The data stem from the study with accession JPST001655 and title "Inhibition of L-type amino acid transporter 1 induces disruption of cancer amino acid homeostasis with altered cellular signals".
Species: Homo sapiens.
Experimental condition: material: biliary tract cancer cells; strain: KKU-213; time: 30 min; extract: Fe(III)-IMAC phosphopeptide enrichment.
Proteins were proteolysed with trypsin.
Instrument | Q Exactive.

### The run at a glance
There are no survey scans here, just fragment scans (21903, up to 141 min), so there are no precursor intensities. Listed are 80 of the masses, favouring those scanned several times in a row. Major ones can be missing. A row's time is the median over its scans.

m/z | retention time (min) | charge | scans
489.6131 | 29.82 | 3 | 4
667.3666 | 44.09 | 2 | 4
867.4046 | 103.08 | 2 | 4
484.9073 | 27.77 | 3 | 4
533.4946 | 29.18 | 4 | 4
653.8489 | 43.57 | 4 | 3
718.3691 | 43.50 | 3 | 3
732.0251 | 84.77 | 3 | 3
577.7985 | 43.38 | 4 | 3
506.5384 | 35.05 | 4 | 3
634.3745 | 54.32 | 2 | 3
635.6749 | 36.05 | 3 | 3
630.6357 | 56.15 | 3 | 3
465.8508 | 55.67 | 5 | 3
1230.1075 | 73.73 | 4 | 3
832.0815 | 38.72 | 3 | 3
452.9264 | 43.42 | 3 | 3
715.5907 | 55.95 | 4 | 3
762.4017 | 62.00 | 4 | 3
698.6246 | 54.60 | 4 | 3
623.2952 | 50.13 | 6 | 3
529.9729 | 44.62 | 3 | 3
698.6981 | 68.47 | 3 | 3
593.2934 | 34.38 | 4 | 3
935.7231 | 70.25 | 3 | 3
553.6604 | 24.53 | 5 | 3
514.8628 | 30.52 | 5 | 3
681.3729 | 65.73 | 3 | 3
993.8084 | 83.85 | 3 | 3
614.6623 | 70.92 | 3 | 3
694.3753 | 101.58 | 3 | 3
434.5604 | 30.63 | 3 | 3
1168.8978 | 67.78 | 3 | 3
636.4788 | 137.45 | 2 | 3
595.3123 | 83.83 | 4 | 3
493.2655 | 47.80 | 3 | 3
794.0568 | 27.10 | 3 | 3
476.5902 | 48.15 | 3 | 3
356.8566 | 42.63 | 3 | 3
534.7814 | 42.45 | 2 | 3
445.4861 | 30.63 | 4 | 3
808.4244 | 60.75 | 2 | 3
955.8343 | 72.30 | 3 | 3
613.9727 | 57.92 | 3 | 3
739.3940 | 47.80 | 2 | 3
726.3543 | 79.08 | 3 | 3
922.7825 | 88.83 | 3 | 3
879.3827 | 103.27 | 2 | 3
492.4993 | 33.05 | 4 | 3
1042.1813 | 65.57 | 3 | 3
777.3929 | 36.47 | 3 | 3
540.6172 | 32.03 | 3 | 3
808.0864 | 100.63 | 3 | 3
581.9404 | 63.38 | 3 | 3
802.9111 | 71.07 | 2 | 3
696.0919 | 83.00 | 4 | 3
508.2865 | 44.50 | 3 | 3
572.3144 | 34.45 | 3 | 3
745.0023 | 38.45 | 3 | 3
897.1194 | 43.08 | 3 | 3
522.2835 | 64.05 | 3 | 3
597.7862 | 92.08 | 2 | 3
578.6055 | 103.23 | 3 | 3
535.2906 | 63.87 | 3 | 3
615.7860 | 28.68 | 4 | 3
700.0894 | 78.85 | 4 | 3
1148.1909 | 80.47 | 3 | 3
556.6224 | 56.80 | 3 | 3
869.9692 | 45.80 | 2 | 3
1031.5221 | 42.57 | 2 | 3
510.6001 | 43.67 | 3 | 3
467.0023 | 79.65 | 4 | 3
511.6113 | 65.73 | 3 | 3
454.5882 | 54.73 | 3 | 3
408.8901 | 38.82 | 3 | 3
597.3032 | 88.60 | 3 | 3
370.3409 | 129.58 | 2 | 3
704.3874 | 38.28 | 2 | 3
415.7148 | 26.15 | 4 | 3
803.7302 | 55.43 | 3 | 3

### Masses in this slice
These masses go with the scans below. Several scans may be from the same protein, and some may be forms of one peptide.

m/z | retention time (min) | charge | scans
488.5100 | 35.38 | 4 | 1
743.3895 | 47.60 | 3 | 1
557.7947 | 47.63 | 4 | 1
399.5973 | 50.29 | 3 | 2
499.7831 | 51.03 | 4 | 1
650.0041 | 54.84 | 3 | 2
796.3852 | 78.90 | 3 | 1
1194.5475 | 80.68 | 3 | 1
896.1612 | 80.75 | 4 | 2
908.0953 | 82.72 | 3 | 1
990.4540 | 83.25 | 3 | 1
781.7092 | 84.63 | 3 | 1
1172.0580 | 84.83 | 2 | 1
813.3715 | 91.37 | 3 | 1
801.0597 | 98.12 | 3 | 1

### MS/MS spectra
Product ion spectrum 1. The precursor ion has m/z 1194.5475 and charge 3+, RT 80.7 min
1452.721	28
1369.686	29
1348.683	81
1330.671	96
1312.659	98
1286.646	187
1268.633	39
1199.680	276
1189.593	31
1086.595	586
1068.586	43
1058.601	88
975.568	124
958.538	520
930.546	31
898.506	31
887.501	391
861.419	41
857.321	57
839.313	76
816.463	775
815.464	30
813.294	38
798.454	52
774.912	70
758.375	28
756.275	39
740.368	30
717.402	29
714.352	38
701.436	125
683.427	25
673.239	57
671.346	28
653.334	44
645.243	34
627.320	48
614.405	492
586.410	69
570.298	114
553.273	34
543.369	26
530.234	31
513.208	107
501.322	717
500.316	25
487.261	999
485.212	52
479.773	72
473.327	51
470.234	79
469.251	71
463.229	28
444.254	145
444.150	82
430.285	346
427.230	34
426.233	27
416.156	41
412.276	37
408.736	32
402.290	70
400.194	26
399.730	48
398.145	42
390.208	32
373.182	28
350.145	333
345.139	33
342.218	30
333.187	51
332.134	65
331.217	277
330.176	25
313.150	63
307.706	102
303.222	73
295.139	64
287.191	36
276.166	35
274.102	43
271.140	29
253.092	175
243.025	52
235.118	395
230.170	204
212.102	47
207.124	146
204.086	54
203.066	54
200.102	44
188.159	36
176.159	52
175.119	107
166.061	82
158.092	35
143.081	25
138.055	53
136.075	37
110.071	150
Annotation:
imm H	110.071
imm Y	136.075
int. AA	143.081
y1-17	158.092
y1	175.119
int. AQ	200.102
int. SD	203.066
int. PH-28	207.124
int. PGG	212.102
whole tag	230.170
int. PH	235.118
int. HD	253.092
int. AAQ	271.140
int. SDA	274.102
y2	276.166
a1	303.222
int. PGGT	313.150
b1	331.217
y3	333.187
int. SDAA	345.139
int. PHD	350.145
y4-17	373.182
y4	390.208
a2	402.290
b2-18	412.276
int. HDY	416.156
int. PGGTL	426.233
b2	430.285
int. LPHD	463.229
y5-18	469.251
y5-17	470.234
a3	473.327
y5	487.261
b3	501.322
int. PHDY	513.208
y6-98	570.298
a4	586.410
b4	614.405
y7-98	671.346
int. PHDYC[Carbamidomethyl]	673.239
b5-18	683.427
b5	701.436
b12(2+)	717.402
y8-98	758.375
b13(2+)	774.912
b6-18	798.454
b6	816.463
b7	887.501
a8	930.546
b8	958.538
a9	1058.601
b9-18	1068.586
b9	1086.595
b10	1199.680
y14-98	1330.671
Peptide call: [TMT6plex]-TVAISDAAQLPHDYC[Carbamidomethyl]TT[Phospho]PGGTLFSTT[Phospho]PGGTR
Match probability: 0.45
Runners-up: [TMT6plex]-TVAISDAAQLPHDY[Phospho]C[Carbamidomethyl]TTPGGTLFSTT[Phospho]PGGTR, 0.25; [TMT6plex]-TVAISDAAQLPHDYC[Carbamidomethyl]T[Phospho]TPGGTLFSTT[Phospho]PGGTR, 0.10
These differ only in where the modification sits.

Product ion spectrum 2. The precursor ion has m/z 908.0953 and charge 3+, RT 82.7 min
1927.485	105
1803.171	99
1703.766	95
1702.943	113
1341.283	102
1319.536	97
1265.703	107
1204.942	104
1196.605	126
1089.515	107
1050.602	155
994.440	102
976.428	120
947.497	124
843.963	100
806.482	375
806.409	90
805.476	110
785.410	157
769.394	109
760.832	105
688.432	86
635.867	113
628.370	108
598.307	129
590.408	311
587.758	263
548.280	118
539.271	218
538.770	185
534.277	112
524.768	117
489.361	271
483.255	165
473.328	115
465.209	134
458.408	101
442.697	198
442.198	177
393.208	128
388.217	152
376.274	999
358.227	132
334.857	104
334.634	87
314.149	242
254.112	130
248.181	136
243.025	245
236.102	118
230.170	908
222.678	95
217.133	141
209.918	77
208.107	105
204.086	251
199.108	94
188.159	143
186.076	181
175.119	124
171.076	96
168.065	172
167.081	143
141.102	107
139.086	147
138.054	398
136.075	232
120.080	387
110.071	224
Annotation:
imm F	120.080
imm Y	136.075
whole tag	230.170
b1	358.227
y1	376.274
b5-98(2+)	393.208
b5(2+)	442.198
b5(2+) M+1	442.697
y2	489.361
b7-98(2+)	538.770
b7-98(2+) M+1	539.271
b7(2+)	587.758
y3	590.408
b5-98	785.410
y5	806.482
y7	1050.602
Peptide call: [TMT6plex]-QRSS[Phospho]DYQFPSS[Phospho]PFTDTLK[TMT6plex]
Match probability: 0.35
Runners-up: [TMT6plex]-QRS[Phospho]SDYQFPSS[Phospho]PFTDTLK[TMT6plex], 0.30; [TMT6plex]-QRSS[Phospho]DYQFPS[Phospho]SPFTDTLK[TMT6plex], 0.10; [TMT6plex]-QRS[Phospho]SDYQFPS[Phospho]SPFTDTLK[TMT6plex], 0.10
These differ only in where the modification sits.

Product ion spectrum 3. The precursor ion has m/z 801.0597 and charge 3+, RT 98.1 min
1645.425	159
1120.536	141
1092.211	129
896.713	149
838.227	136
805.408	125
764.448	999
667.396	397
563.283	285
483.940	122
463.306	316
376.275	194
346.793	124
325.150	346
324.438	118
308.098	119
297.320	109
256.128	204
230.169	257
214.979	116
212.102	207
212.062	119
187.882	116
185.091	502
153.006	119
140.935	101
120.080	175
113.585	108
Annotation:
imm F	120.080
b2	185.091
whole tag	230.169
b3	256.128
b4-98	325.150
y1	376.275
y2	463.306
y4	667.396
y5	764.448
Peptide call: [Acetyl]-AAAS[Phospho]VT[Phospho]PPGSLELLQPGFSK[TMT6plex]
Match probability: 0.50
Runners-up: [Acetyl]-AAASVT[Phospho]PPGS[Phospho]LELLQPGFSK[TMT6plex], 0.25; [Acetyl]-AAAS[Phospho]VTPPGS[Phospho]LELLQPGFSK[TMT6plex], 0.15
These differ only in where the modification sits.

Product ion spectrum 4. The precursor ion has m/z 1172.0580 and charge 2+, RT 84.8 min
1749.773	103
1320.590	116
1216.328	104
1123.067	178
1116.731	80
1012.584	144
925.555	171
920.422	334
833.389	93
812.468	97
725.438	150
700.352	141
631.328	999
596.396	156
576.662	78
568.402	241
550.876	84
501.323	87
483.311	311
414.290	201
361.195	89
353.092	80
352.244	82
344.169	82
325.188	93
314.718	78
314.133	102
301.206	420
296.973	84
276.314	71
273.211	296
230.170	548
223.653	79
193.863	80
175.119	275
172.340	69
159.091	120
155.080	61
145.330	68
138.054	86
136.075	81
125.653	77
Annotation:
imm W	159.091
y1	175.119
whole tag	230.170
a1	273.211
b1	301.206
int. PTD	314.133
y2-17	344.169
y2	361.195
b2	414.290
b3-18	483.311
b3	501.323
b4-18	596.396
y5	631.328
b5-18	725.438
b6-98	812.468
y7	833.389
y8	920.422
b7-98	925.555
b8-98	1012.584
parent-98(2+)	1123.067
y12	1320.590
Peptide call: [TMT6plex]-ALSIES[Phospho]LSPTDSSN[Deamidated]GVNWR
Match probability: 0.90

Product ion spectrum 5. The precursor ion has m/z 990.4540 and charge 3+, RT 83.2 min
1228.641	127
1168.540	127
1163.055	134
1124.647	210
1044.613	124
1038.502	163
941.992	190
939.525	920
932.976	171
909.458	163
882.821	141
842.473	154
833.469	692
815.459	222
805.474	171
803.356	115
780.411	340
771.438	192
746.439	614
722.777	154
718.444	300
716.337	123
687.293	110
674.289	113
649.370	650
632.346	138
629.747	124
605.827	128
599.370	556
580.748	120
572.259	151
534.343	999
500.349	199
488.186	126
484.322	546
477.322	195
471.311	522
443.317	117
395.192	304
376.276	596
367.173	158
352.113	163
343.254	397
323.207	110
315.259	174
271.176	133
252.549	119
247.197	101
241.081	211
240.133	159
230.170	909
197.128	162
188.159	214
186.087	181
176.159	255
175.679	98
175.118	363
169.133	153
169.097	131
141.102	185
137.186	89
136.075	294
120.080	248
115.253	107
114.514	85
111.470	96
Annotation:
imm F	120.080
imm Y	136.075
int. GQ	186.087
whole tag	230.170
a1	315.259
b1	343.254
y1	376.276
a2	443.317
b2	471.311
y2	477.322
y3	534.343
b3	599.370
y4-17	632.346
y4	649.370
a4	718.444
b4	746.439
y5	780.411
a5	805.474
b5-18	815.459
b5	833.469
y6	909.458
y7	1038.502
Peptide call: [TMT6plex]-LQQFSPLS[Phospho]DYEGQEEEMN[Deamidated]GTK[TMT6plex]
Match probability: 0.90

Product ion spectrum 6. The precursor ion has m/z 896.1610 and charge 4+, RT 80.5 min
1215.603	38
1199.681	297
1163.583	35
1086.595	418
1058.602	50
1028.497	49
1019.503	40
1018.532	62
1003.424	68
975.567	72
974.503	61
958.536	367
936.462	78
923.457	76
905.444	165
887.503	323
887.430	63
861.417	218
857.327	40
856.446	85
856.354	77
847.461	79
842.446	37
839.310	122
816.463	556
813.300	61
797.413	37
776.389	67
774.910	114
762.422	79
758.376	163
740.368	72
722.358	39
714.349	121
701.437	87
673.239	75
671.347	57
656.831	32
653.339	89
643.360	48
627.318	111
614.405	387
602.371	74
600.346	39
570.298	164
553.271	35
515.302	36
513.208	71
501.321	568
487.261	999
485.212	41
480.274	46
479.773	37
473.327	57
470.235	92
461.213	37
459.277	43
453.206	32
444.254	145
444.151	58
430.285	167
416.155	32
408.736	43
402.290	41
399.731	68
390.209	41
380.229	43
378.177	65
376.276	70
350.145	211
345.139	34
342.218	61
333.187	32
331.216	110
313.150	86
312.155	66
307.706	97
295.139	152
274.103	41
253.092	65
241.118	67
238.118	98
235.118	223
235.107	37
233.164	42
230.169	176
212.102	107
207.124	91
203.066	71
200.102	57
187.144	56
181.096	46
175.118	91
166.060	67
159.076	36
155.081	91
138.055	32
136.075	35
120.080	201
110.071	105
Annotation:
imm H	110.071
imm F	120.080
imm Y	136.075
int. PG	155.081
int. GT	159.076
y1	175.118
int. AQ	200.102
int. SD	203.066
int. PH-28	207.124
int. PGG	212.102
whole tag	230.169
int. FS	235.107
int. PH	235.118
int. HD	253.092
int. SDA	274.103
int. PGGT	313.150
b1	331.216
y3	333.187
int. SDAA	345.139
int. PHD	350.145
y4	390.209
a2	402.290
int. HDY	416.155
b2	430.285
y5-17	470.235
a3	473.327
y5	487.261
b3	501.321
int. PHDY	513.208
y6-98	570.298
b4	614.405
y7-98	671.347
int. PHDYC[Carbamidomethyl]	673.239
b5	701.437
y8-98	758.376
b13(2+)	774.910
b6	816.463
y8	856.354
b14(2+)	856.446
b7	887.503
y9-98	905.444
b15(2+)	936.462
b8	958.536
y9	1003.424
y10-98	1018.532
b17-98(2+)	1028.497
a9	1058.602
b9	1086.595
b10	1199.681
Peptide call: [TMT6plex]-TVAISDAAQLPHDYC[Carbamidomethyl]TT[Phospho]PGGTLFSTT[Phospho]PGGTR
Match probability: 0.70
Runners-up: [TMT6plex]-TVAISDAAQLPHDYC[Carbamidomethyl]T[Phospho]TPGGTLFSTT[Phospho]PGGTR, 0.15; [TMT6plex]-TVAISDAAQLPHDYC[Carbamidomethyl]TTPGGT[Phospho]LFSTT[Phospho]PGGTR, 0.10
These differ only in where the modification sits.

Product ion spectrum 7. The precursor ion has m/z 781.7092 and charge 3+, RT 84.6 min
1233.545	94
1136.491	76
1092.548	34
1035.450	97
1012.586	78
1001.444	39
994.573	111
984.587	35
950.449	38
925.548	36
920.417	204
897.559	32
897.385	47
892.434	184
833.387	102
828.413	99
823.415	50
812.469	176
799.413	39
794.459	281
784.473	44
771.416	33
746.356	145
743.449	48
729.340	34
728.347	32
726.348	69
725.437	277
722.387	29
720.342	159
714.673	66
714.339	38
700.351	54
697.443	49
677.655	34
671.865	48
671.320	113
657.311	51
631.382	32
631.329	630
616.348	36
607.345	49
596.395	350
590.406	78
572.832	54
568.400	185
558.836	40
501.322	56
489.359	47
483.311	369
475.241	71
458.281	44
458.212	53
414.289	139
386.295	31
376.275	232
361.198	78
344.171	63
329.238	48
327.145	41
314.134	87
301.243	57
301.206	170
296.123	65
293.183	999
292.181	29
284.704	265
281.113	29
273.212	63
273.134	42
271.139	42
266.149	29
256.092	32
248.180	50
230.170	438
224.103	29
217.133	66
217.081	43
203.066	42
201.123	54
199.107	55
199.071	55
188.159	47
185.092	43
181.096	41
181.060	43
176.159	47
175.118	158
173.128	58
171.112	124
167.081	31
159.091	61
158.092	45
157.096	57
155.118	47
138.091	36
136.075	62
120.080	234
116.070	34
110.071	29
The same neutral mass as scan 4, in a different charge state and at about the same time. The peaks in common include scan 4's b1, b2, b3, y1, y2, y5, y7 and y8.
Annotation:
y1-17	158.092
imm W	159.091
y1	175.118
whole tag	230.170
int. GVN	271.139
a1	273.212
int. PTD-18	296.123
b1	301.206
int. PTD	314.134
y2-17	344.171
y2	361.198
a2	386.295
b2	414.289
y3-17	458.212
y3	475.241
b3-18	483.311
b3	501.322
b4-18	596.395
y5	631.329
b5-18	725.437
b5	743.449
y6	746.356
b6-98	812.469
y7	833.387
b6-18	892.434
y8	920.417
b7-98	925.548
b8-98	1012.586
y9	1035.450
b8-18	1092.548
y10	1136.491
y11	1233.545
Peptide call: [TMT6plex]-ALSIES[Phospho]LSPTDSSN[Deamidated]GVNWR
Match probability: 0.90

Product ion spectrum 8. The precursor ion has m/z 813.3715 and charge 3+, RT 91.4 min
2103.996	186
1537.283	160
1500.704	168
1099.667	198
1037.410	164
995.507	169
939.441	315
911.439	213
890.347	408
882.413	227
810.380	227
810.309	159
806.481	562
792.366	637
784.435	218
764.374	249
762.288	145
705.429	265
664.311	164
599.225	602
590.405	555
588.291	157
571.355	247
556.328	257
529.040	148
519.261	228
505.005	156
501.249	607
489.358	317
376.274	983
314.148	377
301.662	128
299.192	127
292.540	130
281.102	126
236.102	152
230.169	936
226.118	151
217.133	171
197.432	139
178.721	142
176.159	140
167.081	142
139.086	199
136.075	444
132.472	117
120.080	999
Annotation:
imm F	120.080
imm Y	136.075
whole tag	230.169
y1	376.274
y2	489.358
b3-98	501.249
y3	590.405
b3	599.225
b4-98	664.311
y4	705.429
b4	762.288
b5-98	792.366
y5	806.481
b5	890.347
y13-18(2+)	911.439
b6-98	939.441
b6	1037.410
Peptide call: [TMT6plex]-S[Phospho]SDYQFPSS[Phospho]PFTDTLK[TMT6plex]
Match probability: 0.50
Runners-up: [TMT6plex]-SS[Phospho]DYQFPSS[Phospho]PFTDTLK[TMT6plex], 0.30; [TMT6plex]-S[Phospho]SDYQFPS[Phospho]SPFTDTLK[TMT6plex], 0.15; [TMT6plex]-SS[Phospho]DYQFPS[Phospho]SPFTDTLK[TMT6plex], 0.05
These differ only in where the modification sits.

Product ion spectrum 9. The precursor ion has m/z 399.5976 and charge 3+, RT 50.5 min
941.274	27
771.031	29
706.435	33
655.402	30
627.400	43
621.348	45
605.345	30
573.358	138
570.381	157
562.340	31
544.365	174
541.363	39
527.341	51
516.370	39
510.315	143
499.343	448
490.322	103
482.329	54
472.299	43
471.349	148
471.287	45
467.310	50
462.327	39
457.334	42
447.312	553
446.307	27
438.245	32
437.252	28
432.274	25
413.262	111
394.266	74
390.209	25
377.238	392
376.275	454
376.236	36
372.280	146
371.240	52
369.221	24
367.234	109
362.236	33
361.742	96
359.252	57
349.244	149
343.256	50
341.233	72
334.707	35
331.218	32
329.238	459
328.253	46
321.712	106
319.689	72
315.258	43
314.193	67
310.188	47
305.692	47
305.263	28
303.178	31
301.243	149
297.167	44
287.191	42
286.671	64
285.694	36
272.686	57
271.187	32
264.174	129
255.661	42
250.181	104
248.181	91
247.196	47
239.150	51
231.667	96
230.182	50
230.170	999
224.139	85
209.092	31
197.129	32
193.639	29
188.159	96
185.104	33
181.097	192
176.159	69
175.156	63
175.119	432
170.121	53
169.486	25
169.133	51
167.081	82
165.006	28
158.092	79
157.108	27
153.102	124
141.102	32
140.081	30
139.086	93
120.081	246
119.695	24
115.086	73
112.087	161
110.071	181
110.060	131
Annotation: none made
Peptide call: no peptide assigned

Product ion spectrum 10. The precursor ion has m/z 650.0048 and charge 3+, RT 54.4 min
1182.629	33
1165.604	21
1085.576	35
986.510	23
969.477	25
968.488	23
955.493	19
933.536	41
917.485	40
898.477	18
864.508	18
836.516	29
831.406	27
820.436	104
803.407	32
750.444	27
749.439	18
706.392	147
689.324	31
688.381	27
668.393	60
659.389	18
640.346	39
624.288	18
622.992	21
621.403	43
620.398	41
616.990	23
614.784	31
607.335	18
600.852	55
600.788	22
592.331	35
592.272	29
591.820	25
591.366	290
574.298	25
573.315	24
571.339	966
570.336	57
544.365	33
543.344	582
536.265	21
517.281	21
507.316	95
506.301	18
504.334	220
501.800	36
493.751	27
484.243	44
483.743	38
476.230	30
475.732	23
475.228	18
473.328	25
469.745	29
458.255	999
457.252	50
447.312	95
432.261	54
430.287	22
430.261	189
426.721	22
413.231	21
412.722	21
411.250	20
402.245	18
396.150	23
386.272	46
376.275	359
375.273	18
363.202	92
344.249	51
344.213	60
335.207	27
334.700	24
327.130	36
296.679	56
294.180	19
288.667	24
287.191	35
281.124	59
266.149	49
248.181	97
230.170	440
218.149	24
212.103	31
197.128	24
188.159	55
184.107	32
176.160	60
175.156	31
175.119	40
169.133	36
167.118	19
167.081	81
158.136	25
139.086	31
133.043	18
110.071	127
Annotation:
int. PV-28	169.133
int. PN-28	184.107
int. PV	197.128
int. PN	212.103
whole tag	230.170
b1	287.191
int. PPV	294.180
int. PND	327.130
b2	344.213
y1	376.275
a3	430.261
y2-17	430.287
y2	447.312
b3	458.255
y3	504.334
a4	543.344
b4	571.339
y4	591.366
y10-98(2+)	591.820
y11-98(2+)	640.346
b5	668.393
y5-18	688.381
y5	706.392
y6-17	803.407
y6	820.436
y14(2+)	831.406
a7	836.516
b7	864.508
y7	917.485
b8-98	933.536
y8-98	986.510
y9-98	1085.576
y10-98	1182.629
Peptide call: [TMT6plex]-GGNLPPVS[Phospho]PNDSGAK[TMT6plex]
Match probability: 0.99

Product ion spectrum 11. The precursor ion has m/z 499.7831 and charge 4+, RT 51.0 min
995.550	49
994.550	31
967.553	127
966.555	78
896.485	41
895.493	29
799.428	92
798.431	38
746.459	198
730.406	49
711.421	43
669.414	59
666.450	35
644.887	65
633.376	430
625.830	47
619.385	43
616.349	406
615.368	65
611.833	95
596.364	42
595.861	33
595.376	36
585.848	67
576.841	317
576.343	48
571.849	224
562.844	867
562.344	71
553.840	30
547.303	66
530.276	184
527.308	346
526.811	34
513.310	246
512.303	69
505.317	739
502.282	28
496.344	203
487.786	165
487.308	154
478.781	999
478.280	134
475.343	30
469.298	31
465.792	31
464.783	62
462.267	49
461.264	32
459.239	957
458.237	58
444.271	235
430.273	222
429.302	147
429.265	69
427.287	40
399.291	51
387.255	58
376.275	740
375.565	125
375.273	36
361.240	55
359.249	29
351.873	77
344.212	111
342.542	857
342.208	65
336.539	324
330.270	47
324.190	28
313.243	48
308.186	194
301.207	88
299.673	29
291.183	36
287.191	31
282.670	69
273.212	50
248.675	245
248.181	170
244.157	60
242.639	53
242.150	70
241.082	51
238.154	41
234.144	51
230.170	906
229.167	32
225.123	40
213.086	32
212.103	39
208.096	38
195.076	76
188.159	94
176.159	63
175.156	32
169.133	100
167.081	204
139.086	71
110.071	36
Annotation:
whole tag	230.170
int. LQ	242.150
y2-18(2+)	244.157
b1	287.191
y3-18(2+)	308.186
b2	344.212
y1-17	359.249
y1	376.275
int. AK[TMT6plex]	429.302
b5(2+)	444.271
b3	459.239
b6-98(2+)	478.781
y2-18	487.308
a4	502.282
y2	505.317
b7-98(2+)	527.308
b4	530.276
b8-98(2+)	576.841
y3-18	615.368
y3-17	616.349
b8(2+)	625.830
y3	633.376
y4	746.459
Peptide call: [TMT6plex]-GGDAK[TMT6plex]S[Phospho]PVLQEK[TMT6plex]
Match probability: 0.99

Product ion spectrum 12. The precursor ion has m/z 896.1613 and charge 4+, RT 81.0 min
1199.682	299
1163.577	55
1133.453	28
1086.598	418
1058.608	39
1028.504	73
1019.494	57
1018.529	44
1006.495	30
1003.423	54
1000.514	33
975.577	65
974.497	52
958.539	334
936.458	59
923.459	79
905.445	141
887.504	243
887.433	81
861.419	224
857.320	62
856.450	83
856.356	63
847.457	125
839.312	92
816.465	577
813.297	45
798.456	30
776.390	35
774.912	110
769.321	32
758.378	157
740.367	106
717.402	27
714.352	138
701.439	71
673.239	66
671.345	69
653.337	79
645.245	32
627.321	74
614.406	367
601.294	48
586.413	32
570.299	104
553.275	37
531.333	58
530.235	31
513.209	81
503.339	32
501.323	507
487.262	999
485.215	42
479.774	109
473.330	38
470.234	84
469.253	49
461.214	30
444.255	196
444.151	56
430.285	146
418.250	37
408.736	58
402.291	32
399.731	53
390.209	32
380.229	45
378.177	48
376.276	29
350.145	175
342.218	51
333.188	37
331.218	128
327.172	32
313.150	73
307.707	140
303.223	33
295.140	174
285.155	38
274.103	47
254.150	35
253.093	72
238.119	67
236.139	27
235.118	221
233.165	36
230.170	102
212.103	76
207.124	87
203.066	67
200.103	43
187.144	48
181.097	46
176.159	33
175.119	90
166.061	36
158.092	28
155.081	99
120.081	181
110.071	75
Annotation:
imm H	110.071
imm F	120.081
int. PG	155.081
y1-17	158.092
y1	175.119
int. AQ	200.103
int. SD	203.066
int. PH-28	207.124
int. PGG	212.103
whole tag	230.170
int. PH	235.118
int. HD	253.093
int. SDA	274.103
a1	303.223
int. PGGT	313.150
b1	331.218
y3	333.188
int. PHD	350.145
y4	390.209
a2	402.291
b2	430.285
y5-18	469.253
y5-17	470.234
a3	473.330
y5	487.262
b3	501.323
int. PHDY	513.209
y6-98	570.299
a4	586.413
b4	614.406
y7-98	671.345
int. PHDYC[Carbamidomethyl]	673.239
b5	701.439
b12(2+)	717.402
y8-98	758.378
y7	769.321
b13(2+)	774.912
b6-18	798.456
b6	816.465
y8	856.356
b14(2+)	856.450
b7	887.504
y9-98	905.445
b15(2+)	936.458
b8	958.539
y9	1003.423
y10-98	1018.529
b17-98(2+)	1028.504
a9	1058.608
b9	1086.598
b10	1199.682
Peptide call: [TMT6plex]-TVAISDAAQLPHDYC[Carbamidomethyl]TT[Phospho]PGGTLFSTT[Phospho]PGGTR
Match probability: 0.70
Runners-up: [TMT6plex]-TVAISDAAQLPHDYC[Carbamidomethyl]T[Phospho]TPGGTLFSTT[Phospho]PGGTR, 0.15; [TMT6plex]-TVAISDAAQLPHDYC[Carbamidomethyl]TTPGGT[Phospho]LFSTT[Phospho]PGGTR, 0.05
These differ only in where the modification sits.

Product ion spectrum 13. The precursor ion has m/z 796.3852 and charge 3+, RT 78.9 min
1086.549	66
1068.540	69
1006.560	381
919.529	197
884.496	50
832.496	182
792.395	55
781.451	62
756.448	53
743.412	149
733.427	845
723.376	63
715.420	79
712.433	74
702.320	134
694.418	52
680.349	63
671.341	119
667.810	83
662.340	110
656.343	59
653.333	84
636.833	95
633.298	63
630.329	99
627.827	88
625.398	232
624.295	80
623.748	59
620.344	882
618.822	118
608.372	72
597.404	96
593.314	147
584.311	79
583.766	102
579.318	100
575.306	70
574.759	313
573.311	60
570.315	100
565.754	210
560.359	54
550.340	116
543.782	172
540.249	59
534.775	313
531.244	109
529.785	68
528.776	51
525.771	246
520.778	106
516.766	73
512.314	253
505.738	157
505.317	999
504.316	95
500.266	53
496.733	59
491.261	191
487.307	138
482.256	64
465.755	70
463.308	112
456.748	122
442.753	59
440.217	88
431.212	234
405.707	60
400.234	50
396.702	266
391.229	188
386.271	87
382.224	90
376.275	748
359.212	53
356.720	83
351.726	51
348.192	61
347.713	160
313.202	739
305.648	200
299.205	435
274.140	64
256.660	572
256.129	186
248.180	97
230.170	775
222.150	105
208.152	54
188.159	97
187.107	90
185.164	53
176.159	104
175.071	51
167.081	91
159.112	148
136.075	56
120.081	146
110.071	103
Annotation:
int. SV-28	159.112
int. SS	175.071
int. SV	187.107
b2(2+)	222.150
whole tag	230.170
int. SSV-18	256.129
b3-98(2+)	256.660
int. SSV	274.140
b3(2+)	305.648
b4-98(2+)	313.202
b5-98(2+)	356.720
y1	376.275
b1	386.271
b5-18(2+)	396.702
b5(2+)	405.707
b6-98(2+)	440.217
y2-18	487.307
y2	505.317
b7-98(2+)	505.738
b3-98	512.314
y3	620.344
b4-98	625.398
b5-98	712.433
y4-18	715.420
b4	723.376
y4	733.427
b5-18	792.395
y5	832.496
y6	919.529
y7	1006.560
Peptide call: [TMT6plex]-RGS[Phospho]ISS[Phospho]MSSVSSVLDEK[TMT6plex]
Match probability: 0.60
Runners-up: [TMT6plex]-RGS[Phospho]ISSMS[Phospho]SVSSVLDEK[TMT6plex], 0.20; [TMT6plex]-RGS[Phospho]ISSMSS[Phospho]VSSVLDEK[TMT6plex], 0.10; [TMT6plex]-RGS[Phospho]IS[Phospho]SMSSVSSVLDEK[TMT6plex], 0.05
These differ only in where the modification sits.

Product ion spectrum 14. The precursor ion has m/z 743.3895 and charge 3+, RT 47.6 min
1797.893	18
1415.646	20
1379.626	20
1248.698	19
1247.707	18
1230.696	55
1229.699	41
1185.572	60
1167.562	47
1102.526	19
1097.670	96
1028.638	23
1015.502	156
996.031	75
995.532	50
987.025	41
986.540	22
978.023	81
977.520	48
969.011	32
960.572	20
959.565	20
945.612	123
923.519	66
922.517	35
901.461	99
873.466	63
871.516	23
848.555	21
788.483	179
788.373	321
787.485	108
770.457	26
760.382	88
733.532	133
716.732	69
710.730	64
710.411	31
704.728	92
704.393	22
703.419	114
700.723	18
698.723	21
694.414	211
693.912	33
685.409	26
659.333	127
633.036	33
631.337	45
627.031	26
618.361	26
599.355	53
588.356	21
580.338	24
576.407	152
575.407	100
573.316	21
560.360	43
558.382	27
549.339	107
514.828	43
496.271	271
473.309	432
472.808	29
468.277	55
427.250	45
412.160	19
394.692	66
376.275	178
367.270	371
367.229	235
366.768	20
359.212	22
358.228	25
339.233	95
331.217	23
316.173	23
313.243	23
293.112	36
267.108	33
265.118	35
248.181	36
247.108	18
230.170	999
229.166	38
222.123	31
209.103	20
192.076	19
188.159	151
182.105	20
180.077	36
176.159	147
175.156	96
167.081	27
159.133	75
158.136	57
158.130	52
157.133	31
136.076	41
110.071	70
Annotation:
imm H	110.071
imm Y	136.076
whole tag	230.170
a1	339.233
b1	367.229
y2(2+)	367.270
y1	376.275
b4(2+)	394.692
a2	468.277
y4(2+)	473.309
b2	496.271
y5-98(2+)	514.828
a3	631.337
b3	659.333
parent-98(3+)	710.730
y2	733.532
a4	760.382
b4	788.373
y3	848.555
a5	873.466
b5	901.461
y4	945.612
b6	1015.502
b7	1102.526
b8-98	1185.572
Peptide call: [TMT6plex]-HEYELNST[Phospho]PDK[TMT6plex]K[TMT6plex]
Match probability: 0.99

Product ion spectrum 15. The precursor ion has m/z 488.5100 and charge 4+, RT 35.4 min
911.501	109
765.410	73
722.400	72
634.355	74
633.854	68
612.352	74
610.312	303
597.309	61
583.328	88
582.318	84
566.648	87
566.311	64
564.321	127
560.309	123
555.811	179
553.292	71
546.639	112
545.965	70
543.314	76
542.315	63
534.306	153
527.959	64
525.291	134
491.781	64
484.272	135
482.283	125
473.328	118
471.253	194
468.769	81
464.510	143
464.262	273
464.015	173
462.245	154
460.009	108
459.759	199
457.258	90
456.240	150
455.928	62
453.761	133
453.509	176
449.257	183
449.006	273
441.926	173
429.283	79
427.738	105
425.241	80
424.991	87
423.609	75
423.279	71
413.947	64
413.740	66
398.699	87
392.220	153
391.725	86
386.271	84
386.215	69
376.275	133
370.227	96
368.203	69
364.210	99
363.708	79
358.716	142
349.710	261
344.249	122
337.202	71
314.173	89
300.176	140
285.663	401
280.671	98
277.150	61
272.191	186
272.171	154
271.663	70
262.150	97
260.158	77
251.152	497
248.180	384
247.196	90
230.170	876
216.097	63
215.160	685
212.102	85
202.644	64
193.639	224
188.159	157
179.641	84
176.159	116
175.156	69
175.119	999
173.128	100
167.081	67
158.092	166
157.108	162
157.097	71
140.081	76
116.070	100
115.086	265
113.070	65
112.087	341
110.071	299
Annotation:
imm R-17	112.087
y1-18	157.108
y1-17	158.092
y1	175.119
b1(2+)	193.639
int. GAS	216.097
whole tag	230.170
b2(2+)	251.152
y4(2+)	271.663
b3-98(2+)	285.663
b4-98(2+)	314.173
y5(2+)	349.710
b5-98(2+)	363.708
int. RPN	368.203
b1	386.271
y6-17(2+)	391.725
b6-98(2+)	392.220
b7-98(2+)	427.738
parent-98(4+)	464.015
parent-98(4+) M+1	464.262
parent-98(4+) M+2	464.510
b8-98(2+)	471.253
b2-17	484.272
y8-17(2+)	491.781
y4-17	525.291
y4	542.315
y10-17(2+)	555.811
y10(2+)	564.321
y12-17(2+)	633.854
y12-17(2+) M+1	634.355
Peptide call: [TMT6plex]-RDS[Phospho]GVGASLTRPNRR
Match probability: 0.99

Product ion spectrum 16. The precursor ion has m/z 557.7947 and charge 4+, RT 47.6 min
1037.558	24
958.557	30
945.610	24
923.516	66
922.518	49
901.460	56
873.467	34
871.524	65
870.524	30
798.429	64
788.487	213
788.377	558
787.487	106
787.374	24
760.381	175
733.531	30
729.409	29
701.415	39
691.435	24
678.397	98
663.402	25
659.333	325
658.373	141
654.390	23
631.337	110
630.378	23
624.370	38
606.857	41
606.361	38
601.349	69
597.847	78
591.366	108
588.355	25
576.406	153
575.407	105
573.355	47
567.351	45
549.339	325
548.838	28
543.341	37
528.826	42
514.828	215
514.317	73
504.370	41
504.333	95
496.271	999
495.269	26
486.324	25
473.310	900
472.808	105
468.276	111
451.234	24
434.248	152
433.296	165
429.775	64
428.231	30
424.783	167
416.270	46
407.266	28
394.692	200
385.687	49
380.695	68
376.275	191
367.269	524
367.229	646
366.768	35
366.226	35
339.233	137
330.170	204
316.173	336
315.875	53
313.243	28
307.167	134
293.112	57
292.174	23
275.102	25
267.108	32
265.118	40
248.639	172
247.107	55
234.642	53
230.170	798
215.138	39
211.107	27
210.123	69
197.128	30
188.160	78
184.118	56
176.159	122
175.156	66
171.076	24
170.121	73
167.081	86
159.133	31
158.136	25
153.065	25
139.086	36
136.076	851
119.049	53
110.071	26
The same neutral mass as scan 14, at another charge and at about the same time. The peaks in common include scan 14's b4, b4(2+), b5, y1, y2, y2(2+), y4 and y4(2+).
Annotation:
imm H	110.071
imm Y	136.076
b1(2+)	184.118
whole tag	230.170
b2(2+)	248.639
int. EY-28	265.118
int. EY-18	275.102
int. EY	293.112
y4(3+)	315.875
b3(2+)	330.170
a1	339.233
b1	367.229
y2(2+)	367.269
y1	376.275
b4-18(2+)	385.687
b4(2+)	394.692
y3-17(2+)	416.270
y3(2+)	424.783
b5(2+)	451.234
a2	468.276
y4(2+)	473.310
b2	496.271
y5-98(2+)	514.828
a3	631.337
b3	659.333
y2	733.531
a4	760.381
b4	788.377
a5	873.467
b5	901.460
y4	945.610
Peptide call: [TMT6plex]-HEYELNST[Phospho]PDK[TMT6plex]K[TMT6plex]
Match probability: 0.90
Runners-up: [TMT6plex]-HEYELNS[Phospho]TPDK[TMT6plex]K[TMT6plex], 0.05
These differ only in where the modification sits.

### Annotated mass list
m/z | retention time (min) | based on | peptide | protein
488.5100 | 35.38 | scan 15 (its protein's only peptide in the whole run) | [TMT6plex]-RDS[Phospho]GVGASLTRPNRR | STARD13 (rests on one peptide)
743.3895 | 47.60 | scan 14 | [TMT6plex]-HEYELNST[Phospho]PDK[TMT6plex]K[TMT6plex] | TASOR
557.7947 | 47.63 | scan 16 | [TMT6plex]-HEYELNST[Phospho]PDK[TMT6plex]K[TMT6plex] (site uncertain) | TASOR
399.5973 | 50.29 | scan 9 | unassigned | -
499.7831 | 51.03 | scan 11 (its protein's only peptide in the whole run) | [TMT6plex]-GGDAK[TMT6plex]S[Phospho]PVLQEK[TMT6plex] | ZNF316 (rests on one peptide)
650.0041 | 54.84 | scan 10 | [TMT6plex]-GGNLPPVS[Phospho]PNDSGAK[TMT6plex] | TASOR
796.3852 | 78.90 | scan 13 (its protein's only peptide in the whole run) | [TMT6plex]-RGS[Phospho]ISS[Phospho]MSSVSSVLDEK[TMT6plex] (site uncertain) | RBSN (rests on one peptide)
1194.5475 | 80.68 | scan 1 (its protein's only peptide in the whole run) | [TMT6plex]-TVAISDAAQLPHDYC[Carbamidomethyl]TT[Phospho]PGGTLFSTT[Phospho]PGGTR (site uncertain) | EIF4EBP2 (rests on one peptide)
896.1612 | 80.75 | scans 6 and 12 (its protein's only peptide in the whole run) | [TMT6plex]-TVAISDAAQLPHDYC[Carbamidomethyl]TT[Phospho]PGGTLFSTT[Phospho]PGGTR (site uncertain) | EIF4EBP2 (rests on one peptide)
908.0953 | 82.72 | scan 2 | [TMT6plex]-QRSS[Phospho]DYQFPSS[Phospho]PFTDTLK[TMT6plex] (site uncertain) | TASOR
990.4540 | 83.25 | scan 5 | [TMT6plex]-LQQFSPLS[Phospho]DYEGQEEEMN[Deamidated]GTK[TMT6plex] | TASOR
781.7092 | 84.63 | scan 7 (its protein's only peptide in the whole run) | [TMT6plex]-ALSIES[Phospho]LSPTDSSN[Deamidated]GVNWR | STARD13 (rests on one peptide)
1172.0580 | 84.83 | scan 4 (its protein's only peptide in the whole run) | [TMT6plex]-ALSIES[Phospho]LSPTDSSN[Deamidated]GVNWR | STARD13 (rests on one peptide)
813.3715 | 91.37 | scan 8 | [TMT6plex]-S[Phospho]SDYQFPSS[Phospho]PFTDTLK[TMT6plex] (site uncertain) | TASOR
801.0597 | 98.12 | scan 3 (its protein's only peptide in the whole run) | [Acetyl]-AAAS[Phospho]VT[Phospho]PPGSLELLQPGFSK[TMT6plex] (site uncertain) | TRAF2 (rests on one peptide)

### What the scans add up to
- Scans 2, 5, 8, 10, 14 and 16: 5 peptides of Protein TASOR (TASOR, Q9UK61). These scans cover residues 629-649, 812-823, 969-986 and 1096-1110 of its 1670 residues.
- Scans 4, 7 and 15: 2 peptides of StAR-related lipid transfer protein 13 (STARD13, Q9Y3M8). These scans cover residues 409-427 and 570-584 of its 1113 residues.